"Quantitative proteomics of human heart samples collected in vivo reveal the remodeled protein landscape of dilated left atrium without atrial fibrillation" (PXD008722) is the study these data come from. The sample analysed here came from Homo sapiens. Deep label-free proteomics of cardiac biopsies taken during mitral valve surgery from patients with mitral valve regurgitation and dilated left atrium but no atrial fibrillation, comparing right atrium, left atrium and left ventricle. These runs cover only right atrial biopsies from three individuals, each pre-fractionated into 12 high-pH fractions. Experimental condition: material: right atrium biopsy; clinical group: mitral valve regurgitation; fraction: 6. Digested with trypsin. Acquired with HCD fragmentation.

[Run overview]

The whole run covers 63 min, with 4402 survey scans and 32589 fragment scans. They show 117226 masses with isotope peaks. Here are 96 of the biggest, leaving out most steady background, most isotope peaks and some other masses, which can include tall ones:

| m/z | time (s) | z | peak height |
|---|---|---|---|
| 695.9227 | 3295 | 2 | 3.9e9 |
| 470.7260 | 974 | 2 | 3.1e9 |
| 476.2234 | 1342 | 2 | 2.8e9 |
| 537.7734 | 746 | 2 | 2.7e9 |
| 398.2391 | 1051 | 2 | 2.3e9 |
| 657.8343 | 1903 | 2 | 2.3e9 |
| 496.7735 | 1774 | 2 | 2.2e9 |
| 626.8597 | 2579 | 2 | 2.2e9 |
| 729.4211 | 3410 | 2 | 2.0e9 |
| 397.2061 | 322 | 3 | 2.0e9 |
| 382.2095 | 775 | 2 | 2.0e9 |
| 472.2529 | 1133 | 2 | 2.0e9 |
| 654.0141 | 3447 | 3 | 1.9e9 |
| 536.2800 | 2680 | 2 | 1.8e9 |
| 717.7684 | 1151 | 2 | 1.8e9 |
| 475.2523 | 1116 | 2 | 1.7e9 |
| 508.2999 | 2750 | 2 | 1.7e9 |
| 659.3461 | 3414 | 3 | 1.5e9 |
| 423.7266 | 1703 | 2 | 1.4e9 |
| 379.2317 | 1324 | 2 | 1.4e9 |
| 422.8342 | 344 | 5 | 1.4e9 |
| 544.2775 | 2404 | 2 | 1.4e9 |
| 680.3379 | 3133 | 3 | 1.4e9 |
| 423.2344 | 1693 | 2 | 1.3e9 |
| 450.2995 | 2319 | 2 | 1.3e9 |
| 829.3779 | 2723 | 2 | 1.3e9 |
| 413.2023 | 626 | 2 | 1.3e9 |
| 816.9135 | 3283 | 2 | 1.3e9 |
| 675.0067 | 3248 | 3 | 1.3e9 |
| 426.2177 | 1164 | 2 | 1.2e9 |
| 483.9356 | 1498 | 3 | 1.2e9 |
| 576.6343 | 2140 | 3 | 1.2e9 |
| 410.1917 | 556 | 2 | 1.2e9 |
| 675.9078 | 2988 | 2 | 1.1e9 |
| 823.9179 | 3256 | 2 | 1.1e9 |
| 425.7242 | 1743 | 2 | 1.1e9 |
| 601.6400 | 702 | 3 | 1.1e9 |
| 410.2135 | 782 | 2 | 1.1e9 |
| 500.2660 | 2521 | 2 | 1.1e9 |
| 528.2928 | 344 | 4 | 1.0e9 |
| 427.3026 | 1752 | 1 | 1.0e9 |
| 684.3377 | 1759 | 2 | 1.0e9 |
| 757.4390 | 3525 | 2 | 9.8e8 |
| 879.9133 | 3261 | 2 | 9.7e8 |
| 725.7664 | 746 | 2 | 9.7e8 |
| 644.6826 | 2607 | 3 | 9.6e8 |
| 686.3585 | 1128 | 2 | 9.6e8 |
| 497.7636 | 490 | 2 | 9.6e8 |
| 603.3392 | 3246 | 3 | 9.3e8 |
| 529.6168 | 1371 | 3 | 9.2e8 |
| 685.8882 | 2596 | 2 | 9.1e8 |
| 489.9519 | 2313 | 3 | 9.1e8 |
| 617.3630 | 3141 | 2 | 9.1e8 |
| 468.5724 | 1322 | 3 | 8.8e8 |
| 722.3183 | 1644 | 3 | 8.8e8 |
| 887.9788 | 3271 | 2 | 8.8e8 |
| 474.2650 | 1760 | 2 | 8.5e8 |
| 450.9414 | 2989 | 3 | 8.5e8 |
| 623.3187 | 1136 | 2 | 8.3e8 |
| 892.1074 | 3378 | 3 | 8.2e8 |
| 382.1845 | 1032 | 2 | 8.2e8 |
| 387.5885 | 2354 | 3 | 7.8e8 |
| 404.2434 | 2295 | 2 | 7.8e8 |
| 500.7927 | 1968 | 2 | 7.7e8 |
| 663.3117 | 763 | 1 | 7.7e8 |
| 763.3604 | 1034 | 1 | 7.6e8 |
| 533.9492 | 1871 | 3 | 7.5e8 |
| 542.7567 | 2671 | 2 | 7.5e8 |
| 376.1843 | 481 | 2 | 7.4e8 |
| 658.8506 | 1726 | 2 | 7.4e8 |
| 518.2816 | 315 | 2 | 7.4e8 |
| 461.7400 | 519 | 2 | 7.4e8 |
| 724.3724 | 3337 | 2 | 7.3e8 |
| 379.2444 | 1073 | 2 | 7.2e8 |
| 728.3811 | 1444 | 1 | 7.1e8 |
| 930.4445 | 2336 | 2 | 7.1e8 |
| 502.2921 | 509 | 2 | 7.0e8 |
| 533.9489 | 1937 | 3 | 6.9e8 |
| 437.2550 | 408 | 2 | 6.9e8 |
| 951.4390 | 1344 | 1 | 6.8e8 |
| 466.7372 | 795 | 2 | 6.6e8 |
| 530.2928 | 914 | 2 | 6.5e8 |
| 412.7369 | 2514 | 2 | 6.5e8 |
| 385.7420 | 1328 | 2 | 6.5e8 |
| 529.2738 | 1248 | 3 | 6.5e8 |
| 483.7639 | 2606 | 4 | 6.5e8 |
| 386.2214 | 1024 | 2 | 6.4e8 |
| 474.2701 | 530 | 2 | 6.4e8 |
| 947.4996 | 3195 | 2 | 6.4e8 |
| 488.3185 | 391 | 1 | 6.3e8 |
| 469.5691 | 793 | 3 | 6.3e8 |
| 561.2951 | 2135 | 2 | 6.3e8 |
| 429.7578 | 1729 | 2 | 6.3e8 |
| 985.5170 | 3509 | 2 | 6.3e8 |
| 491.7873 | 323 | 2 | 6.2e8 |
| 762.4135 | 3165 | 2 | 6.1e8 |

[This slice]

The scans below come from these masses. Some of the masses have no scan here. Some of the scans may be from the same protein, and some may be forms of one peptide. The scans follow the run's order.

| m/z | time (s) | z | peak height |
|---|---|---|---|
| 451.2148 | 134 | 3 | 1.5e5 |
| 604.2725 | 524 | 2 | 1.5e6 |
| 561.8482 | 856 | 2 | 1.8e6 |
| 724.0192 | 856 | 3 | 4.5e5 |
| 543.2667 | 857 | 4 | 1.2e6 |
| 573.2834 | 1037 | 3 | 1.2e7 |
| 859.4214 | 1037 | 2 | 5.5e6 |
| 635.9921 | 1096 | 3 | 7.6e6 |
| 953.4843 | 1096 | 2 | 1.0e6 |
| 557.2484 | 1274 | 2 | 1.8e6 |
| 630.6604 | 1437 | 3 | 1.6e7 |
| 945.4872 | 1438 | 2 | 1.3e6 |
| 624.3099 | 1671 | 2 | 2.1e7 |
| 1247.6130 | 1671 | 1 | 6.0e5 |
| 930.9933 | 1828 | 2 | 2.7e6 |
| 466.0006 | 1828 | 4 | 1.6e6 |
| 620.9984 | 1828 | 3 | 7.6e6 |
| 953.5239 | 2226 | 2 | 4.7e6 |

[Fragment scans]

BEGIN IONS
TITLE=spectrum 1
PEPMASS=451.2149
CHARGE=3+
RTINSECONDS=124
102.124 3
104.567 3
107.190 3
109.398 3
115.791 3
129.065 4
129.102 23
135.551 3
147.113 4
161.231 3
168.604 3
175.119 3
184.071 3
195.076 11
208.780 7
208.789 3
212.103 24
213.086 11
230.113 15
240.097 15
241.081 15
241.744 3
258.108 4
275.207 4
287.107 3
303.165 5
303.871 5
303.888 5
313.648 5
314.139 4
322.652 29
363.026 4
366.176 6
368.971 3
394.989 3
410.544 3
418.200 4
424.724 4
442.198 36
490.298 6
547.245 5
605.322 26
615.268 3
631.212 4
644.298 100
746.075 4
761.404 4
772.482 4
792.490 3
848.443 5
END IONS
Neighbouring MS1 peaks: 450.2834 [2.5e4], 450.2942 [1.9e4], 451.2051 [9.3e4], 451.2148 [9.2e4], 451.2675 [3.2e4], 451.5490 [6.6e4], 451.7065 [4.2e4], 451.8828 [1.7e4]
Peak identities: y1 at 147.113, y2 at 275.207, y4 at 490.298, y5 at 605.322, y5^2 at 303.165, y7 at 761.404, y8 at 848.443, y8^2 at 424.724, y1-H2O at 129.102, b6-NH3 at 631.212
Possible identities:
1) NNM[Oxidation]QSGVN[Deamidated]NTKK (70%)

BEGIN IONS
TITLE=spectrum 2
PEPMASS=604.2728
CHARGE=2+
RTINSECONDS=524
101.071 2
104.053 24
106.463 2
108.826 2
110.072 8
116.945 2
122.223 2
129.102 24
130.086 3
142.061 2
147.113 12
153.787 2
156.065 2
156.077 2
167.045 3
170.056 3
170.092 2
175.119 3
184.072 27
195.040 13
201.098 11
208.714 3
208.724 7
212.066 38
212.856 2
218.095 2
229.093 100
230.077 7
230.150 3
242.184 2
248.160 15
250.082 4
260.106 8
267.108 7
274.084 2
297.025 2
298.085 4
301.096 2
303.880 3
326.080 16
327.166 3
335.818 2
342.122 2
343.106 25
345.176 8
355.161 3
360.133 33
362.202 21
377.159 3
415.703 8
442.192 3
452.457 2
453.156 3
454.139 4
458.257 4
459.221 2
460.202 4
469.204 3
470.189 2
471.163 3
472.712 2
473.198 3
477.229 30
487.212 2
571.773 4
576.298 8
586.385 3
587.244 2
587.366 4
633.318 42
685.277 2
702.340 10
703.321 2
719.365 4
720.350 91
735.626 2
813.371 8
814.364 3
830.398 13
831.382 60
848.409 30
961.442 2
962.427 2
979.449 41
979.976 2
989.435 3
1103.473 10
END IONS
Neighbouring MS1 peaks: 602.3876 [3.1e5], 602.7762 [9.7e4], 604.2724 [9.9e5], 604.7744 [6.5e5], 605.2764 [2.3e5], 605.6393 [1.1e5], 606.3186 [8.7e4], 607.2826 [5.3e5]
Peak identities: y1 at 147.113, y2 at 248.160, y3 at 362.202, y4 at 477.229, y5 at 576.298, y6 at 633.318, y7 at 720.350, y8 at 848.409, y9 at 979.449, b2 at 229.093, b3 at 360.133, y1-H2O at 129.102, y1-NH3 at 130.086, y2-H2O at 230.150, y3-NH3 at 345.176, y4-H2O at 459.221, y4-NH3 at 460.202, y7-H2O at 702.340, y7-NH3 at 703.321, y8-H2O at 830.398, y8-NH3 at 831.382, y8-H2O^2 at 415.703, y9-H2O at 961.442, y9-NH3 at 962.427, b2-NH3 at 212.066, b3-H2O at 342.122, b3-NH3 at 343.106, b4-NH3 at 471.163, a2 at 201.098, int N[Deamidated]N at 230.077, int MQ at 260.106, Imm-Q at 101.071, Imm-M at 104.053
Possible identities:
1) NNMQSGVN[Deamidated]NTK (95%)

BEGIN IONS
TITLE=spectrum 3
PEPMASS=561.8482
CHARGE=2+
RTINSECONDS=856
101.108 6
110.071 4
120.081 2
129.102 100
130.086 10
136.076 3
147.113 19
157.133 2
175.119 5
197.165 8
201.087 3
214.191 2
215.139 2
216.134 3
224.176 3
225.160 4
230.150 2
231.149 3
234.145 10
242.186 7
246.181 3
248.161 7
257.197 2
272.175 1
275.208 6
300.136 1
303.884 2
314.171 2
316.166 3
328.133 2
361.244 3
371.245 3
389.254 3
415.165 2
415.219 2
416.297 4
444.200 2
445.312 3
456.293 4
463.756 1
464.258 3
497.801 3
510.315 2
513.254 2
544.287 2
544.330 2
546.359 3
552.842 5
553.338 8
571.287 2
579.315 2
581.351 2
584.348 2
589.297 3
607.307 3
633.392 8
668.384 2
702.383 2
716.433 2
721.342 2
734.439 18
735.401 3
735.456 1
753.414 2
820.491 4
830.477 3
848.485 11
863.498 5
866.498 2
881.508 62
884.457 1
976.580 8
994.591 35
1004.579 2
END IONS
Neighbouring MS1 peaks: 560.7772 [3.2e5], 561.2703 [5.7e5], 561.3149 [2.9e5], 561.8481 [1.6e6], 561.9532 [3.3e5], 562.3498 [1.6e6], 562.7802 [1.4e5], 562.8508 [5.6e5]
Peak identities: y1 at 147.113, y2 at 275.208, y4 at 445.312, y5 at 546.359, y6 at 633.392, y7 at 734.439, y8 at 881.508, y9 at 994.591, y9^2 at 497.801, b2 at 242.186, b3 at 389.254, b7 at 735.401, b8 at 848.485, b9 at 976.580, y1-H2O at 129.102, y1-NH3 at 130.086, y2-H2O at 257.197, y7-H2O at 716.433, y8-H2O at 863.498, b2-H2O at 224.176, b2-NH3 at 225.160, b3-H2O at 371.245, b8-H2O at 830.477, a1 at 101.108, a2 at 214.191, a8 at 820.491, precursor-H2O^2 at 552.842, precursor-NH3^2 at 553.338, Imm-F at 120.081
Possible identities:
1) KLFTSTGLKK (99%)

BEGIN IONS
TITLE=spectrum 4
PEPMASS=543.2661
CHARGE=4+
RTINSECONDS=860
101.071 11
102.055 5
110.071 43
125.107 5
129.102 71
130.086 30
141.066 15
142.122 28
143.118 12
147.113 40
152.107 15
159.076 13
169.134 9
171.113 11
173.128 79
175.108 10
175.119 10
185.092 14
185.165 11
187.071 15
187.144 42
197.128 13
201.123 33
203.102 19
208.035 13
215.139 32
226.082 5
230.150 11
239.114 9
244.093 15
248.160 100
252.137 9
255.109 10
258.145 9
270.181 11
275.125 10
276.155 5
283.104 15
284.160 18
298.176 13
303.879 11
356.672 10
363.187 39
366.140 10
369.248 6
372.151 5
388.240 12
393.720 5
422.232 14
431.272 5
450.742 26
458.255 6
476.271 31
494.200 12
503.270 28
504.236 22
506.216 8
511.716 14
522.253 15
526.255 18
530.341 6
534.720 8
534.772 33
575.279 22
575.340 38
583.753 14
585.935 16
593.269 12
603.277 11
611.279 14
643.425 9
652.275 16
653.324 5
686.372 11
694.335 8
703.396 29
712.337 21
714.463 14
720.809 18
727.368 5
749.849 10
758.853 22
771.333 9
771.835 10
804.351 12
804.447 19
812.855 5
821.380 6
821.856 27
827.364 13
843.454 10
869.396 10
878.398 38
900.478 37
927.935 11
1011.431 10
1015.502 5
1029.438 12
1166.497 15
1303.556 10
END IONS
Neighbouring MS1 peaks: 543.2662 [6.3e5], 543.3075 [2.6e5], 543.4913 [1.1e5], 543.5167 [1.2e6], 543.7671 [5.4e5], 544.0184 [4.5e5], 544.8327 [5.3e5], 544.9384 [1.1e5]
Peak identities: y1 at 147.113, y2 at 276.155, y5 at 504.236, y6 at 575.279, y7 at 712.337, y7^2 at 356.672, y8 at 827.364, y9 at 1029.438, y10 at 1166.497, y10^2 at 583.753, y11 at 1303.556, y11^2 at 652.275, y12^2 at 720.809, y13^2 at 771.333, y14^2 at 821.856, y15^2 at 878.398, y15^3 at 585.935, y16^2 at 927.935, b2 at 215.139, y1-H2O at 129.102, y1-NH3 at 130.086, y2-H2O at 258.145, y9-H2O at 1011.431, y9-H2O^2 at 506.216, y14-H2O^2 at 812.855, y15-H2O^2 at 869.396, b2-H2O at 197.128, b3-H2O at 298.176, a2 at 187.144, Imm-E at 102.055, Imm-H at 110.071, y13^2 13C at 771.835
Possible identities:
1) LTTVLTTHHHW[Oxidation]DHAGGNEK (90%)

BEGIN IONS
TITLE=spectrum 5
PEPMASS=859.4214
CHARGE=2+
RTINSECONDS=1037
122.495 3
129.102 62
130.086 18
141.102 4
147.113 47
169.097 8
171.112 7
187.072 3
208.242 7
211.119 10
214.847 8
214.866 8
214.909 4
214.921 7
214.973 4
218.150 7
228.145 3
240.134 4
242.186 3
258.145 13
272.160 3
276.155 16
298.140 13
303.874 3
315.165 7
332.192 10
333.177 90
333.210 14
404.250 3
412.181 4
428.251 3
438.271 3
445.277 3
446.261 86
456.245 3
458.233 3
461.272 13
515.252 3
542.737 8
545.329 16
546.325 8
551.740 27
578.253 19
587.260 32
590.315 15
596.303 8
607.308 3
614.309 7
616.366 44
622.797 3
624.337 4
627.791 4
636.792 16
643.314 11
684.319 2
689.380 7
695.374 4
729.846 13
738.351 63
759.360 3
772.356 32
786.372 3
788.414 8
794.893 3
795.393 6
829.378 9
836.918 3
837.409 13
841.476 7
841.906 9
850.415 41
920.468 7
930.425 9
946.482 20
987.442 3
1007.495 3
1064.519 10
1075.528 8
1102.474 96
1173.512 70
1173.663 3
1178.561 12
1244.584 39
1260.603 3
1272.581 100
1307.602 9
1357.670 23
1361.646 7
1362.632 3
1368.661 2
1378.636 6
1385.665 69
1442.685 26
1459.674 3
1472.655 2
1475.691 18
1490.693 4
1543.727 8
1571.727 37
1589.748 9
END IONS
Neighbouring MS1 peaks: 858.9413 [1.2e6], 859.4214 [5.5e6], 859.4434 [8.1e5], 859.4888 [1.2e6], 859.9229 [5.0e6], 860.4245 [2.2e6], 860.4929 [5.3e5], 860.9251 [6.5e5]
Peak identities: y1 at 147.113, y2 at 276.155, y3 at 333.177, y4 at 446.261, y5 at 545.329, y6 at 616.366, y8 at 788.414, y10 at 946.482, y11 at 1075.528, y14 at 1260.603, y15 at 1361.646, y16 at 1490.693, b2 at 228.145, b4 at 458.233, b5 at 515.252, b7 at 643.314, b8 at 772.356, b9 at 829.378, b10 at 930.425, b11 at 987.442, b12 at 1102.474, b12^2 at 551.740, b13 at 1173.512, b13^2 at 587.260, b14 at 1272.581, b14^2 at 636.792, b15 at 1385.665, b16 at 1442.685, b17 at 1571.727, b17^2 at 786.372, y1-H2O at 129.102, y1-NH3 at 130.086, y2-H2O at 258.145, y3-H2O at 315.165, y4-H2O at 428.251, b2-NH3 at 211.119, b12-H2O^2 at 542.737, b13-H2O^2 at 578.253, b14-H2O^2 at 627.791, a14 at 1244.584, a15 at 1357.670, a17 at 1543.727, precursor-H2O^2 at 850.415, int AV at 171.112, int EG at 187.072
Possible identities:
1) ARETGGAEGTGDAVLGEK (99%)

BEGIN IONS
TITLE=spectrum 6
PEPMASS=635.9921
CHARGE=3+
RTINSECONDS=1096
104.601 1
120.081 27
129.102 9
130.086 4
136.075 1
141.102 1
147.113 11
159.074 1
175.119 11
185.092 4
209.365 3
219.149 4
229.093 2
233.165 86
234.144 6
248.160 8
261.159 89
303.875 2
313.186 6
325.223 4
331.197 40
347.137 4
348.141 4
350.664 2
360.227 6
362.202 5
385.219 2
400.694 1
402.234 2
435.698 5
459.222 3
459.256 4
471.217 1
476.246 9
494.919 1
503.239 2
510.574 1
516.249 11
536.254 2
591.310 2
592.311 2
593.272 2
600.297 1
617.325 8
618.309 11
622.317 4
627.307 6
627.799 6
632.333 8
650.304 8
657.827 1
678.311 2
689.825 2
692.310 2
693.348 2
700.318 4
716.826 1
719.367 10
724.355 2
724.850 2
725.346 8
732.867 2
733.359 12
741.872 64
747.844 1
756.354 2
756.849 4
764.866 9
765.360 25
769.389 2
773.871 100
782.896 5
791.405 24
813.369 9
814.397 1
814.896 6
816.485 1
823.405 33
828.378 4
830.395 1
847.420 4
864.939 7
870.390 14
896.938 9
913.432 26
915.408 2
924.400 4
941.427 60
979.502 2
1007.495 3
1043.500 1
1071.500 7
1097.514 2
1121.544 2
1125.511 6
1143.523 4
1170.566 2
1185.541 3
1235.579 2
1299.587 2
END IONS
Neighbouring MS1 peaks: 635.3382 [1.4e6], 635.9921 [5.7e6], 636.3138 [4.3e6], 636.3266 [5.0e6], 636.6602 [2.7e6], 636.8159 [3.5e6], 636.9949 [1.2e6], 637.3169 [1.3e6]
Relative to scan 2, the neutral mass is about 698.42 Da heavier. Recurring here: that scan's y1, y2 and y3.
Peak identities: y1 at 147.113, y2 at 248.160, y3 at 362.202, y4 at 476.246, y6 at 632.333, y7 at 719.367, y8 at 847.420, y12^2 at 689.825, y13^2 at 725.346, y14^2 at 773.871, y14^3 at 516.249, y15^2 at 823.405, y16^2 at 896.938, b2 at 261.159, b3 at 360.227, y1-H2O at 129.102, y1-NH3 at 130.086, y4-NH3 at 459.222, y8-NH3 at 830.395, y12-CH4SO^2 at 657.827, y13-CH4SO^2 at 693.348, y13-NH3^2 at 716.826, y14-CH4SO^2 at 741.872, y14-H2O^2 at 764.866, y14-NH3^2 at 765.360, y15-CH4SO^2 at 791.405, y15-H2O^2 at 814.397, y15-NH3^2 at 814.896, y16-CH4SO^2 at 864.939, b10-NH3 at 1170.566, a2 at 233.165, int NN at 229.093, int PARNNM[Oxidation] at 700.318, Imm-F at 120.081
Possible identities:
1) IFVPARNNM[Oxidation]QSGVNNTK (99%)

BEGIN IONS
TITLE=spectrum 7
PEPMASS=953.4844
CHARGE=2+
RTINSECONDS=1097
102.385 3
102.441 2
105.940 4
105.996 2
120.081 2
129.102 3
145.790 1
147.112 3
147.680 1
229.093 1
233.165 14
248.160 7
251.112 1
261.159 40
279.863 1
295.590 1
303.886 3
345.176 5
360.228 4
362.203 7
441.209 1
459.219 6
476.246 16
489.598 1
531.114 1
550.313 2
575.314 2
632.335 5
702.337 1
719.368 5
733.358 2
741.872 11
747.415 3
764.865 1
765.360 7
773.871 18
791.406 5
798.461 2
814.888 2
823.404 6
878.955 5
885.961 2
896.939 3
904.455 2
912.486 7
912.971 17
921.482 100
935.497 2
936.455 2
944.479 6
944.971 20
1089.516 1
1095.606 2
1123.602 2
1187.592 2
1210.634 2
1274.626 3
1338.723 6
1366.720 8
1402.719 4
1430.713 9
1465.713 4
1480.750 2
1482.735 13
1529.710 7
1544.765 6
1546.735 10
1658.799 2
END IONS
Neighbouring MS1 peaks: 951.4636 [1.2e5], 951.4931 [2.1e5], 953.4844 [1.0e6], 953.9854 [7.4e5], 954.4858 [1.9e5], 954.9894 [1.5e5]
The same neutral mass as scan 6, at another charge and at about the same time. The peaks in common include scan 6's y2, y3, y4, y6, y7, y14^2, y15^2 and y16^2.
Peak identities: y1 at 147.112, y2 at 248.160, y3 at 362.203, y4 at 476.246, y5 at 575.314, y6 at 632.335, y7 at 719.368, y14 at 1546.735, y14^2 at 773.871, y15^2 at 823.404, y16^2 at 896.939, b2 at 261.159, b3 at 360.228, b7 at 798.461, b10 at 1187.592, b11 at 1274.626, b13 at 1430.713, b14 at 1544.765, b15 at 1658.799, y1-H2O at 129.102, y3-NH3 at 345.176, y4-NH3 at 459.219, y7-NH3 at 702.337, y14-CH4SO at 1482.735, y14-NH3 at 1529.710, y14-CH4SO^2 at 741.872, y14-H2O^2 at 764.865, y14-NH3^2 at 765.360, y15-CH4SO^2 at 791.406, y15-NH3^2 at 814.888, b10-CH4SO at 1123.602, b11-CH4SO at 1210.634, b13-CH4SO at 1366.720, a2 at 233.165, a13 at 1402.719, precursor-CH4SO^2 at 921.482, precursor-H2O^2 at 944.479, precursor-NH3^2 at 944.971, int NN at 229.093, Imm-F at 120.081
Possible identities:
1) IFVPARNNM[Oxidation]QSGVNNTK (99%)

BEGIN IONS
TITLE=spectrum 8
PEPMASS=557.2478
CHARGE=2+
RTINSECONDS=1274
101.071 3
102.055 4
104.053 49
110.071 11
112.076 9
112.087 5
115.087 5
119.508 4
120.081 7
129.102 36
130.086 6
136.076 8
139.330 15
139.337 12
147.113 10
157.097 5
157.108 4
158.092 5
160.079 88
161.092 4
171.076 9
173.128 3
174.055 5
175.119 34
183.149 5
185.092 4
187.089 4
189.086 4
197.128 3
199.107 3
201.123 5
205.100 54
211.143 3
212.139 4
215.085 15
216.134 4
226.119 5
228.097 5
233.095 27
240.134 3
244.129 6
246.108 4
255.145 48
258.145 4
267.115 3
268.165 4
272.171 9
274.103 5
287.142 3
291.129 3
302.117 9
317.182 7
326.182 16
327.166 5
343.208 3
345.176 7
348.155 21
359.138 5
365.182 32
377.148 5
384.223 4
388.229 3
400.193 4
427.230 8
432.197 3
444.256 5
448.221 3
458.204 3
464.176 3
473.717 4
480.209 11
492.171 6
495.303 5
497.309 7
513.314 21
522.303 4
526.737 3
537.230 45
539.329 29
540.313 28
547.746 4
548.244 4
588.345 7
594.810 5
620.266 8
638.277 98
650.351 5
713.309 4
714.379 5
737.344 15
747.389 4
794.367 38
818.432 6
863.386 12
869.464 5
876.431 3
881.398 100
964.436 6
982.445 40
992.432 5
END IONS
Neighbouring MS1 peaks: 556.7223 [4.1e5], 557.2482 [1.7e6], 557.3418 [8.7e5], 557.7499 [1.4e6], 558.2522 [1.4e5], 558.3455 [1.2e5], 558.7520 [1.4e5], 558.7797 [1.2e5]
Peak identities: y1 at 147.113, y2 at 365.182, y3 at 480.209, y4 at 537.230, y5 at 638.277, y6 at 737.344, y7 at 794.367, y8 at 881.398, y9 at 982.445, b2 at 233.095, b4 at 377.148, y1-H2O at 129.102, y1-NH3 at 130.086, y2-NH3 at 348.155, y5-H2O at 620.266, y8-H2O at 863.386, y8-H2O^2 at 432.197, y9-H2O at 964.436, b2-H2O at 215.085, b3-H2O at 302.117, b4-H2O at 359.138, b5-H2O at 458.204, a2 at 205.100, precursor-H2O^2 at 548.244, int GV at 157.097, int TS-CO at 161.092, int TS-H2O at 171.076, int VT-CO at 173.128, int TS at 189.086, int VT at 201.123, int SGV-H2O at 226.119, int TSG-H2O at 228.097, int GVT-H2O at 240.134, int SGV at 244.129, int TSG at 246.108, int GVT at 258.145, int TGD at 274.103, int TSGV at 345.176, int TGDW[Dioxidation] at 492.171, Imm-M at 104.053
Possible identities:
1) MTSGVTGDW[Dioxidation]K (90%)

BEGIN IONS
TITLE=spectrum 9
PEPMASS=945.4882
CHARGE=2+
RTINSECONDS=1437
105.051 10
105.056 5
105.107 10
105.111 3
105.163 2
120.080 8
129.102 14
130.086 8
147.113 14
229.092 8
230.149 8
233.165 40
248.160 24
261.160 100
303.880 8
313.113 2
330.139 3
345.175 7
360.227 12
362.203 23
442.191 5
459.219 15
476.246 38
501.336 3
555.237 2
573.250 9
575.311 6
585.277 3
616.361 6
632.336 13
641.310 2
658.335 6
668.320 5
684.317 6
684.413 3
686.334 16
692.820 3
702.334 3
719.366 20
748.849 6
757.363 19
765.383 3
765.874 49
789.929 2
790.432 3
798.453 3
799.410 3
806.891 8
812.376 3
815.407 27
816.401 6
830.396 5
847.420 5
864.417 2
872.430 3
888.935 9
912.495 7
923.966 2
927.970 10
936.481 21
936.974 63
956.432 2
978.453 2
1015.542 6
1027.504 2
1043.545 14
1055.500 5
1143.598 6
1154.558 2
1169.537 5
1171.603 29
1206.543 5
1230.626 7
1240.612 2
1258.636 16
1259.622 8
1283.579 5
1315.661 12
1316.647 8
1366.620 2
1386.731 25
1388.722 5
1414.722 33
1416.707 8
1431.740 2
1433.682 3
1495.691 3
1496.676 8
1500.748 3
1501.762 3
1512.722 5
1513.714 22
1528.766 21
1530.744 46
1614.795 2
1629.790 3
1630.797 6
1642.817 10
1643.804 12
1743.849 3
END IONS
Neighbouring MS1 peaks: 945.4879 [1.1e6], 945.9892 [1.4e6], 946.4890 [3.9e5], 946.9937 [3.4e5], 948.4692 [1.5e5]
Compared with scan 7, the neutral mass is about 15.99 Da lighter. Shared peaks include that scan's b7, y1, y2, y3, y4, y5, y6 and y7. Moved by the same mass: scan 7's b10 to 1171.603, b11 to 1258.636, b13 to 1414.722, b14 to 1528.766, b15 to 1642.817.
Peak identities: y1 at 147.113, y2 at 248.160, y3 at 362.203, y4 at 476.246, y5 at 575.311, y6 at 632.336, y7 at 719.366, y8 at 847.420, y9 at 978.453, y11 at 1206.543, y13 at 1433.682, y14 at 1530.744, y14^2 at 765.874, y15 at 1629.790, y15^2 at 815.407, y16^2 at 888.935, b2 at 261.160, b3 at 360.227, b6 at 684.413, b7 at 798.453, b8 at 912.495, b9 at 1043.545, b10 at 1171.603, b11 at 1258.636, b12 at 1315.661, b12^2 at 658.335, b13 at 1414.722, b14 at 1528.766, b15 at 1642.817, b16 at 1743.849, b16^2 at 872.430, y1-H2O at 129.102, y1-NH3 at 130.086, y2-H2O at 230.149, y3-NH3 at 345.175, y4-NH3 at 459.219, y7-NH3 at 702.334, y8-NH3 at 830.396, y14-H2O at 1512.722, y14-NH3 at 1513.714, y14-NH3^2 at 757.363, y15-NH3^2 at 806.891, b10-NH3 at 1154.558, b11-H2O at 1240.612, a2 at 233.165, a9 at 1015.542, a10 at 1143.598, a13 at 1386.731, precursor-H2O^2 at 936.481, precursor-NH3^2 at 936.974, int NN at 229.092, int NNT at 330.139, Imm-F at 120.080
Possible identities:
1) IFVPARNNMQSGVNNTK (99%)

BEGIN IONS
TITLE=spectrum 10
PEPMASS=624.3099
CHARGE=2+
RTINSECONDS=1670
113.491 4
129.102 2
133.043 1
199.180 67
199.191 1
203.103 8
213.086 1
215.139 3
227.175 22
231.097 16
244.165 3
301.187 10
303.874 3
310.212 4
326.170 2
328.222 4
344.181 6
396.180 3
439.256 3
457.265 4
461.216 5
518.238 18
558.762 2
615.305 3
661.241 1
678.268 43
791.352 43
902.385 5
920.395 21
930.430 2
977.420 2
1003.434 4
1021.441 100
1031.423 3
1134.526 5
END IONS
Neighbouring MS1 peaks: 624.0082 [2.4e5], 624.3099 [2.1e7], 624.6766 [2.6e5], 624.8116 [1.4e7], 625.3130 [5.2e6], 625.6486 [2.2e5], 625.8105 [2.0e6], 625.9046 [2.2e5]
Peak identities: y2 at 244.165, y3 at 301.187, y4 at 461.216, y5 at 518.238, y6 at 678.268, y7 at 791.352, y7^2 at 396.180, y8 at 920.395, y9 at 1021.441, y10 at 1134.526, b2 at 227.175, b3 at 328.222, b4 at 457.265, y1-H2O at 129.102, y6-NH3 at 661.241, y8-H2O at 902.385, y9-H2O at 1003.434, y10-H2O^2 at 558.762, b3-H2O at 310.212, b4-H2O at 439.256, a2 at 199.180, precursor-H2O^2 at 615.305, int TE-CO at 203.103, int TE-H2O at 213.086, int IT at 215.139, int TE at 231.097, int ITE-H2O at 326.170, int ITE at 344.181, Imm-C(cam) at 133.043
Possible identities:
1) LITEIC[Carbamidomethyl]GC[Carbamidomethyl]GPK (99%)

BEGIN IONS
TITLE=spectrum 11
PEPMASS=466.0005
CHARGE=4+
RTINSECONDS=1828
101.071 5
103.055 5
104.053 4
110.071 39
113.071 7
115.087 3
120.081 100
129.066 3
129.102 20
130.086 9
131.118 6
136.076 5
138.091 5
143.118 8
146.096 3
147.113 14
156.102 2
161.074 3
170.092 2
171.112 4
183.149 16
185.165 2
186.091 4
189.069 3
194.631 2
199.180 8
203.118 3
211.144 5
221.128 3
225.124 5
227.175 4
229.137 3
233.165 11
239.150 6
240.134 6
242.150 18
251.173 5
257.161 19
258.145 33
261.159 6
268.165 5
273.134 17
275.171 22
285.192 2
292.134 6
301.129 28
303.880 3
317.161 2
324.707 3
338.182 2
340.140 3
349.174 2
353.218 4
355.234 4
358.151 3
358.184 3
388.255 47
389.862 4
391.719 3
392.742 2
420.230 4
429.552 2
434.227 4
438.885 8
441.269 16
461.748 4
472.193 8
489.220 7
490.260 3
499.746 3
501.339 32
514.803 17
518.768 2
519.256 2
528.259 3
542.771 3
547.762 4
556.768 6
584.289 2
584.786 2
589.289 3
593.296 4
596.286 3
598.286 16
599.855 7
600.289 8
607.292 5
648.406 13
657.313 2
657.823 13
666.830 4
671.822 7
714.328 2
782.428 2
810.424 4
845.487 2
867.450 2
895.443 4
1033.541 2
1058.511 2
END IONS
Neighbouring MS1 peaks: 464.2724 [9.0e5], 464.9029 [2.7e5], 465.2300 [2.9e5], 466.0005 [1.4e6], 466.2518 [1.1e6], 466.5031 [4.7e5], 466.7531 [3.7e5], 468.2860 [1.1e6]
Peak identities: y1 at 147.113, y2 at 275.171, y2^2 at 138.091, y3 at 388.255, y3^2 at 194.631, y4 at 501.339, y4^2 at 251.173, y5 at 648.406, y5^2 at 324.707, b2 at 301.129, b3 at 358.151, b4 at 472.193, b5 at 600.289, b6^2 at 349.174, b7 at 810.424, b8 at 867.450, b8^2 at 434.227, b9^2 at 499.746, b10^2 at 528.259, b11^2 at 556.768, b12^2 at 607.292, y1-H2O at 129.102, y1-NH3 at 130.086, y2-H2O at 257.161, y2-NH3 at 258.145, y8-H2O at 845.487, y10-H2O at 1033.541, b3-H2O at 340.140, b5-NH3^2 at 292.134, b10-H2O^2 at 519.256, b11-H2O^2 at 547.762, b12-H2O^2 at 598.286, b13-H2O^2 at 671.822, a2 at 273.134, a7 at 782.428, precursor-NH3^4 at 461.748, int IG-CO at 143.118, int GM-CO at 161.074, int IG at 171.112, int PI-CO at 183.149, int GM at 189.069, int II-CO at 199.180, int PI at 211.144, int II at 227.175, int FI-CO at 233.165, int IQ at 242.150, int FI at 261.159, int PIG at 268.165, int IIQ at 355.234, Imm-Q at 101.071, Imm-M at 104.053, Imm-H at 110.071, Imm-F at 120.081, Imm-Y at 136.076
Possible identities:
1) HYGNKPIGMGGTFIIQK (99%)

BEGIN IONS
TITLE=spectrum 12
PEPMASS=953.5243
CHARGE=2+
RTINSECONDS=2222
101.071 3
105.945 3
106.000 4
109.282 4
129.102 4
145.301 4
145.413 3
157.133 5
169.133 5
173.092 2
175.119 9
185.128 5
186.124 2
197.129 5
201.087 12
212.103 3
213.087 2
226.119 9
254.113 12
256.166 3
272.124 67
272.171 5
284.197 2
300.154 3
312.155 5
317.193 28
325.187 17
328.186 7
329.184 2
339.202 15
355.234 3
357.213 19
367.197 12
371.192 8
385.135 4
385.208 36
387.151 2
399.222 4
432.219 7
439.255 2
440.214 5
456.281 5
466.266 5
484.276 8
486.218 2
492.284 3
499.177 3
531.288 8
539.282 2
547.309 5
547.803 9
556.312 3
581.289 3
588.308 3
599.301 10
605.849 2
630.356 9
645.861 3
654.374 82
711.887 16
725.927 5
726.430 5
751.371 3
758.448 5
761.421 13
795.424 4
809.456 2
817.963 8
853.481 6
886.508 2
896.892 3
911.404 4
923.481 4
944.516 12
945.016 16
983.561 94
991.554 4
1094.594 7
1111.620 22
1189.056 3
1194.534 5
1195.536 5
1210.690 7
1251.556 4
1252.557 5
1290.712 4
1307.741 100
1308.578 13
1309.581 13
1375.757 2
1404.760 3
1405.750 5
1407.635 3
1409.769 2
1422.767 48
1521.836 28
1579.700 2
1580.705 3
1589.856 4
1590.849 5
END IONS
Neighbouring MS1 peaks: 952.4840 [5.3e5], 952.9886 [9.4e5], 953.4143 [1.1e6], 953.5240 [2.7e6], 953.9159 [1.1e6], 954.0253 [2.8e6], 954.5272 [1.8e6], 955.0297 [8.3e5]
Peak identities: y1 at 175.119, y3 at 317.193, y4 at 432.219, y5 at 531.288, y6 at 630.356, y7 at 758.448, y8 at 886.508, y9 at 983.561, y9^2 at 492.284, y10 at 1111.620, y10^2 at 556.312, y11 at 1210.690, y11^2 at 605.849, y12 at 1307.741, y12^2 at 654.374, y13 at 1422.767, y13^2 at 711.887, y14 at 1521.836, y14^2 at 761.421, y15^2 at 817.963, y16^2 at 853.481, b2 at 201.087, b3 at 272.124, b4 at 385.208, b5 at 484.276, b6 at 599.301, b8 at 795.424, b9 at 923.481, b13 at 1375.757, b15 at 1589.856, y10-NH3 at 1094.594, y10-H2O^2 at 547.309, y10-NH3^2 at 547.803, y12-NH3 at 1290.712, y12-NH3^2 at 645.861, y13-H2O at 1404.760, y13-NH3 at 1405.750, y15-NH3^2 at 809.456, b3-H2O at 254.113, b4-H2O at 367.197, b5-H2O at 466.266, b6-H2O at 581.289, a2 at 173.092, a4 at 357.213, a5 at 456.281, precursor-H2O^2 at 944.516, precursor-NH3^2 at 945.016, int AI-CO at 157.133, int PV-CO at 169.133, int AI at 185.128, int PV at 197.129, int DP at 213.087, int QP at 226.119, int AAI at 256.166, int AIV at 284.197, int VDP at 312.155, int PVQ at 325.187, int IVD at 328.186, int AAIV at 355.234, int AIVD at 399.222, int DPVQ at 440.214, Imm-Q at 101.071, b15 13C at 1590.849
Possible identities:
1) EAAIVDPVQPQKVVDAAR (99%)
Likely co-fragmented peptide: NPDGDVGGPWC[Carbamidomethyl]YTTNPR, charge 2, m/z 953.41; its peaks: b2 at 212.103, y2 at 272.171, b5 at 499.177, y5 at 588.308, y6 at 751.371, y7 at 911.404, y9 at 1194.534, y10 at 1251.556, y11 at 1308.578, y14 at 1579.700

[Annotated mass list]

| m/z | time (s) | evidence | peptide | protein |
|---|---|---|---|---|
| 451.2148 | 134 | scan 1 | NNM[Oxidation]QSGVN[Deamidated]NTKK (uncertain) | NDUFS4, if the peptide is right |
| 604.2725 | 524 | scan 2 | NNMQSGVN[Deamidated]NTK | NDUFS4 |
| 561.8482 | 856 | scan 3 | KLFTSTGLKK | AKAP12 |
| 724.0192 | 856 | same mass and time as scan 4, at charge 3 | LTTVLTTHHHW[Oxidation]DHAGGNEK | HAGH |
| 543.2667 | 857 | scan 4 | LTTVLTTHHHW[Oxidation]DHAGGNEK | HAGH |
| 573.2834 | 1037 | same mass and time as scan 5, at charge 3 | ARETGGAEGTGDAVLGEK | AKAP1 |
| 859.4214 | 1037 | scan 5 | ARETGGAEGTGDAVLGEK | AKAP1 |
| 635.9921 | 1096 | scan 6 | IFVPARNNM[Oxidation]QSGVNNTK | NDUFS4 |
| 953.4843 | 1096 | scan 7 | IFVPARNNM[Oxidation]QSGVNNTK | NDUFS4 |
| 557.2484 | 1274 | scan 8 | MTSGVTGDW[Dioxidation]K | NDUFS1 |
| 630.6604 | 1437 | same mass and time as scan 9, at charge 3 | IFVPARNNMQSGVNNTK | NDUFS4 |
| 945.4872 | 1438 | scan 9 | IFVPARNNMQSGVNNTK | NDUFS4 |
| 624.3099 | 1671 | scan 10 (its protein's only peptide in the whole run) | LITEIC[Carbamidomethyl]GC[Carbamidomethyl]GPK | COL28A1 (rests on one peptide) |
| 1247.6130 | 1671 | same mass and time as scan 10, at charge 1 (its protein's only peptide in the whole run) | LITEIC[Carbamidomethyl]GC[Carbamidomethyl]GPK | COL28A1 (rests on one peptide) |
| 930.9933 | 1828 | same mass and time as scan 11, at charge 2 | HYGNKPIGMGGTFIIQK | C11orf54 |
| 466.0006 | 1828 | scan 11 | HYGNKPIGMGGTFIIQK | C11orf54 |
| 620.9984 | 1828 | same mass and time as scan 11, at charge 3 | HYGNKPIGMGGTFIIQK | C11orf54 |
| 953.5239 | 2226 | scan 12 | EAAIVDPVQPQKVVDAAR | HAGH |

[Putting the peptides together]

- Scans 2, 6, 7 and 9: 2 peptides of NADH dehydrogenase [ubiquinone] iron-sulfur protein 4, mitochondrial (NDUFS4, O43181). These scans cover residues 79-95 of its 175 residues. Scan 1 may belong here too.
- Scans 4 and 12: 2 peptides of Hydroxyacylglutathione hydrolase, mitochondrial (HAGH, Q16775). These scans cover residues 72-89 and 95-113 of its 308 residues.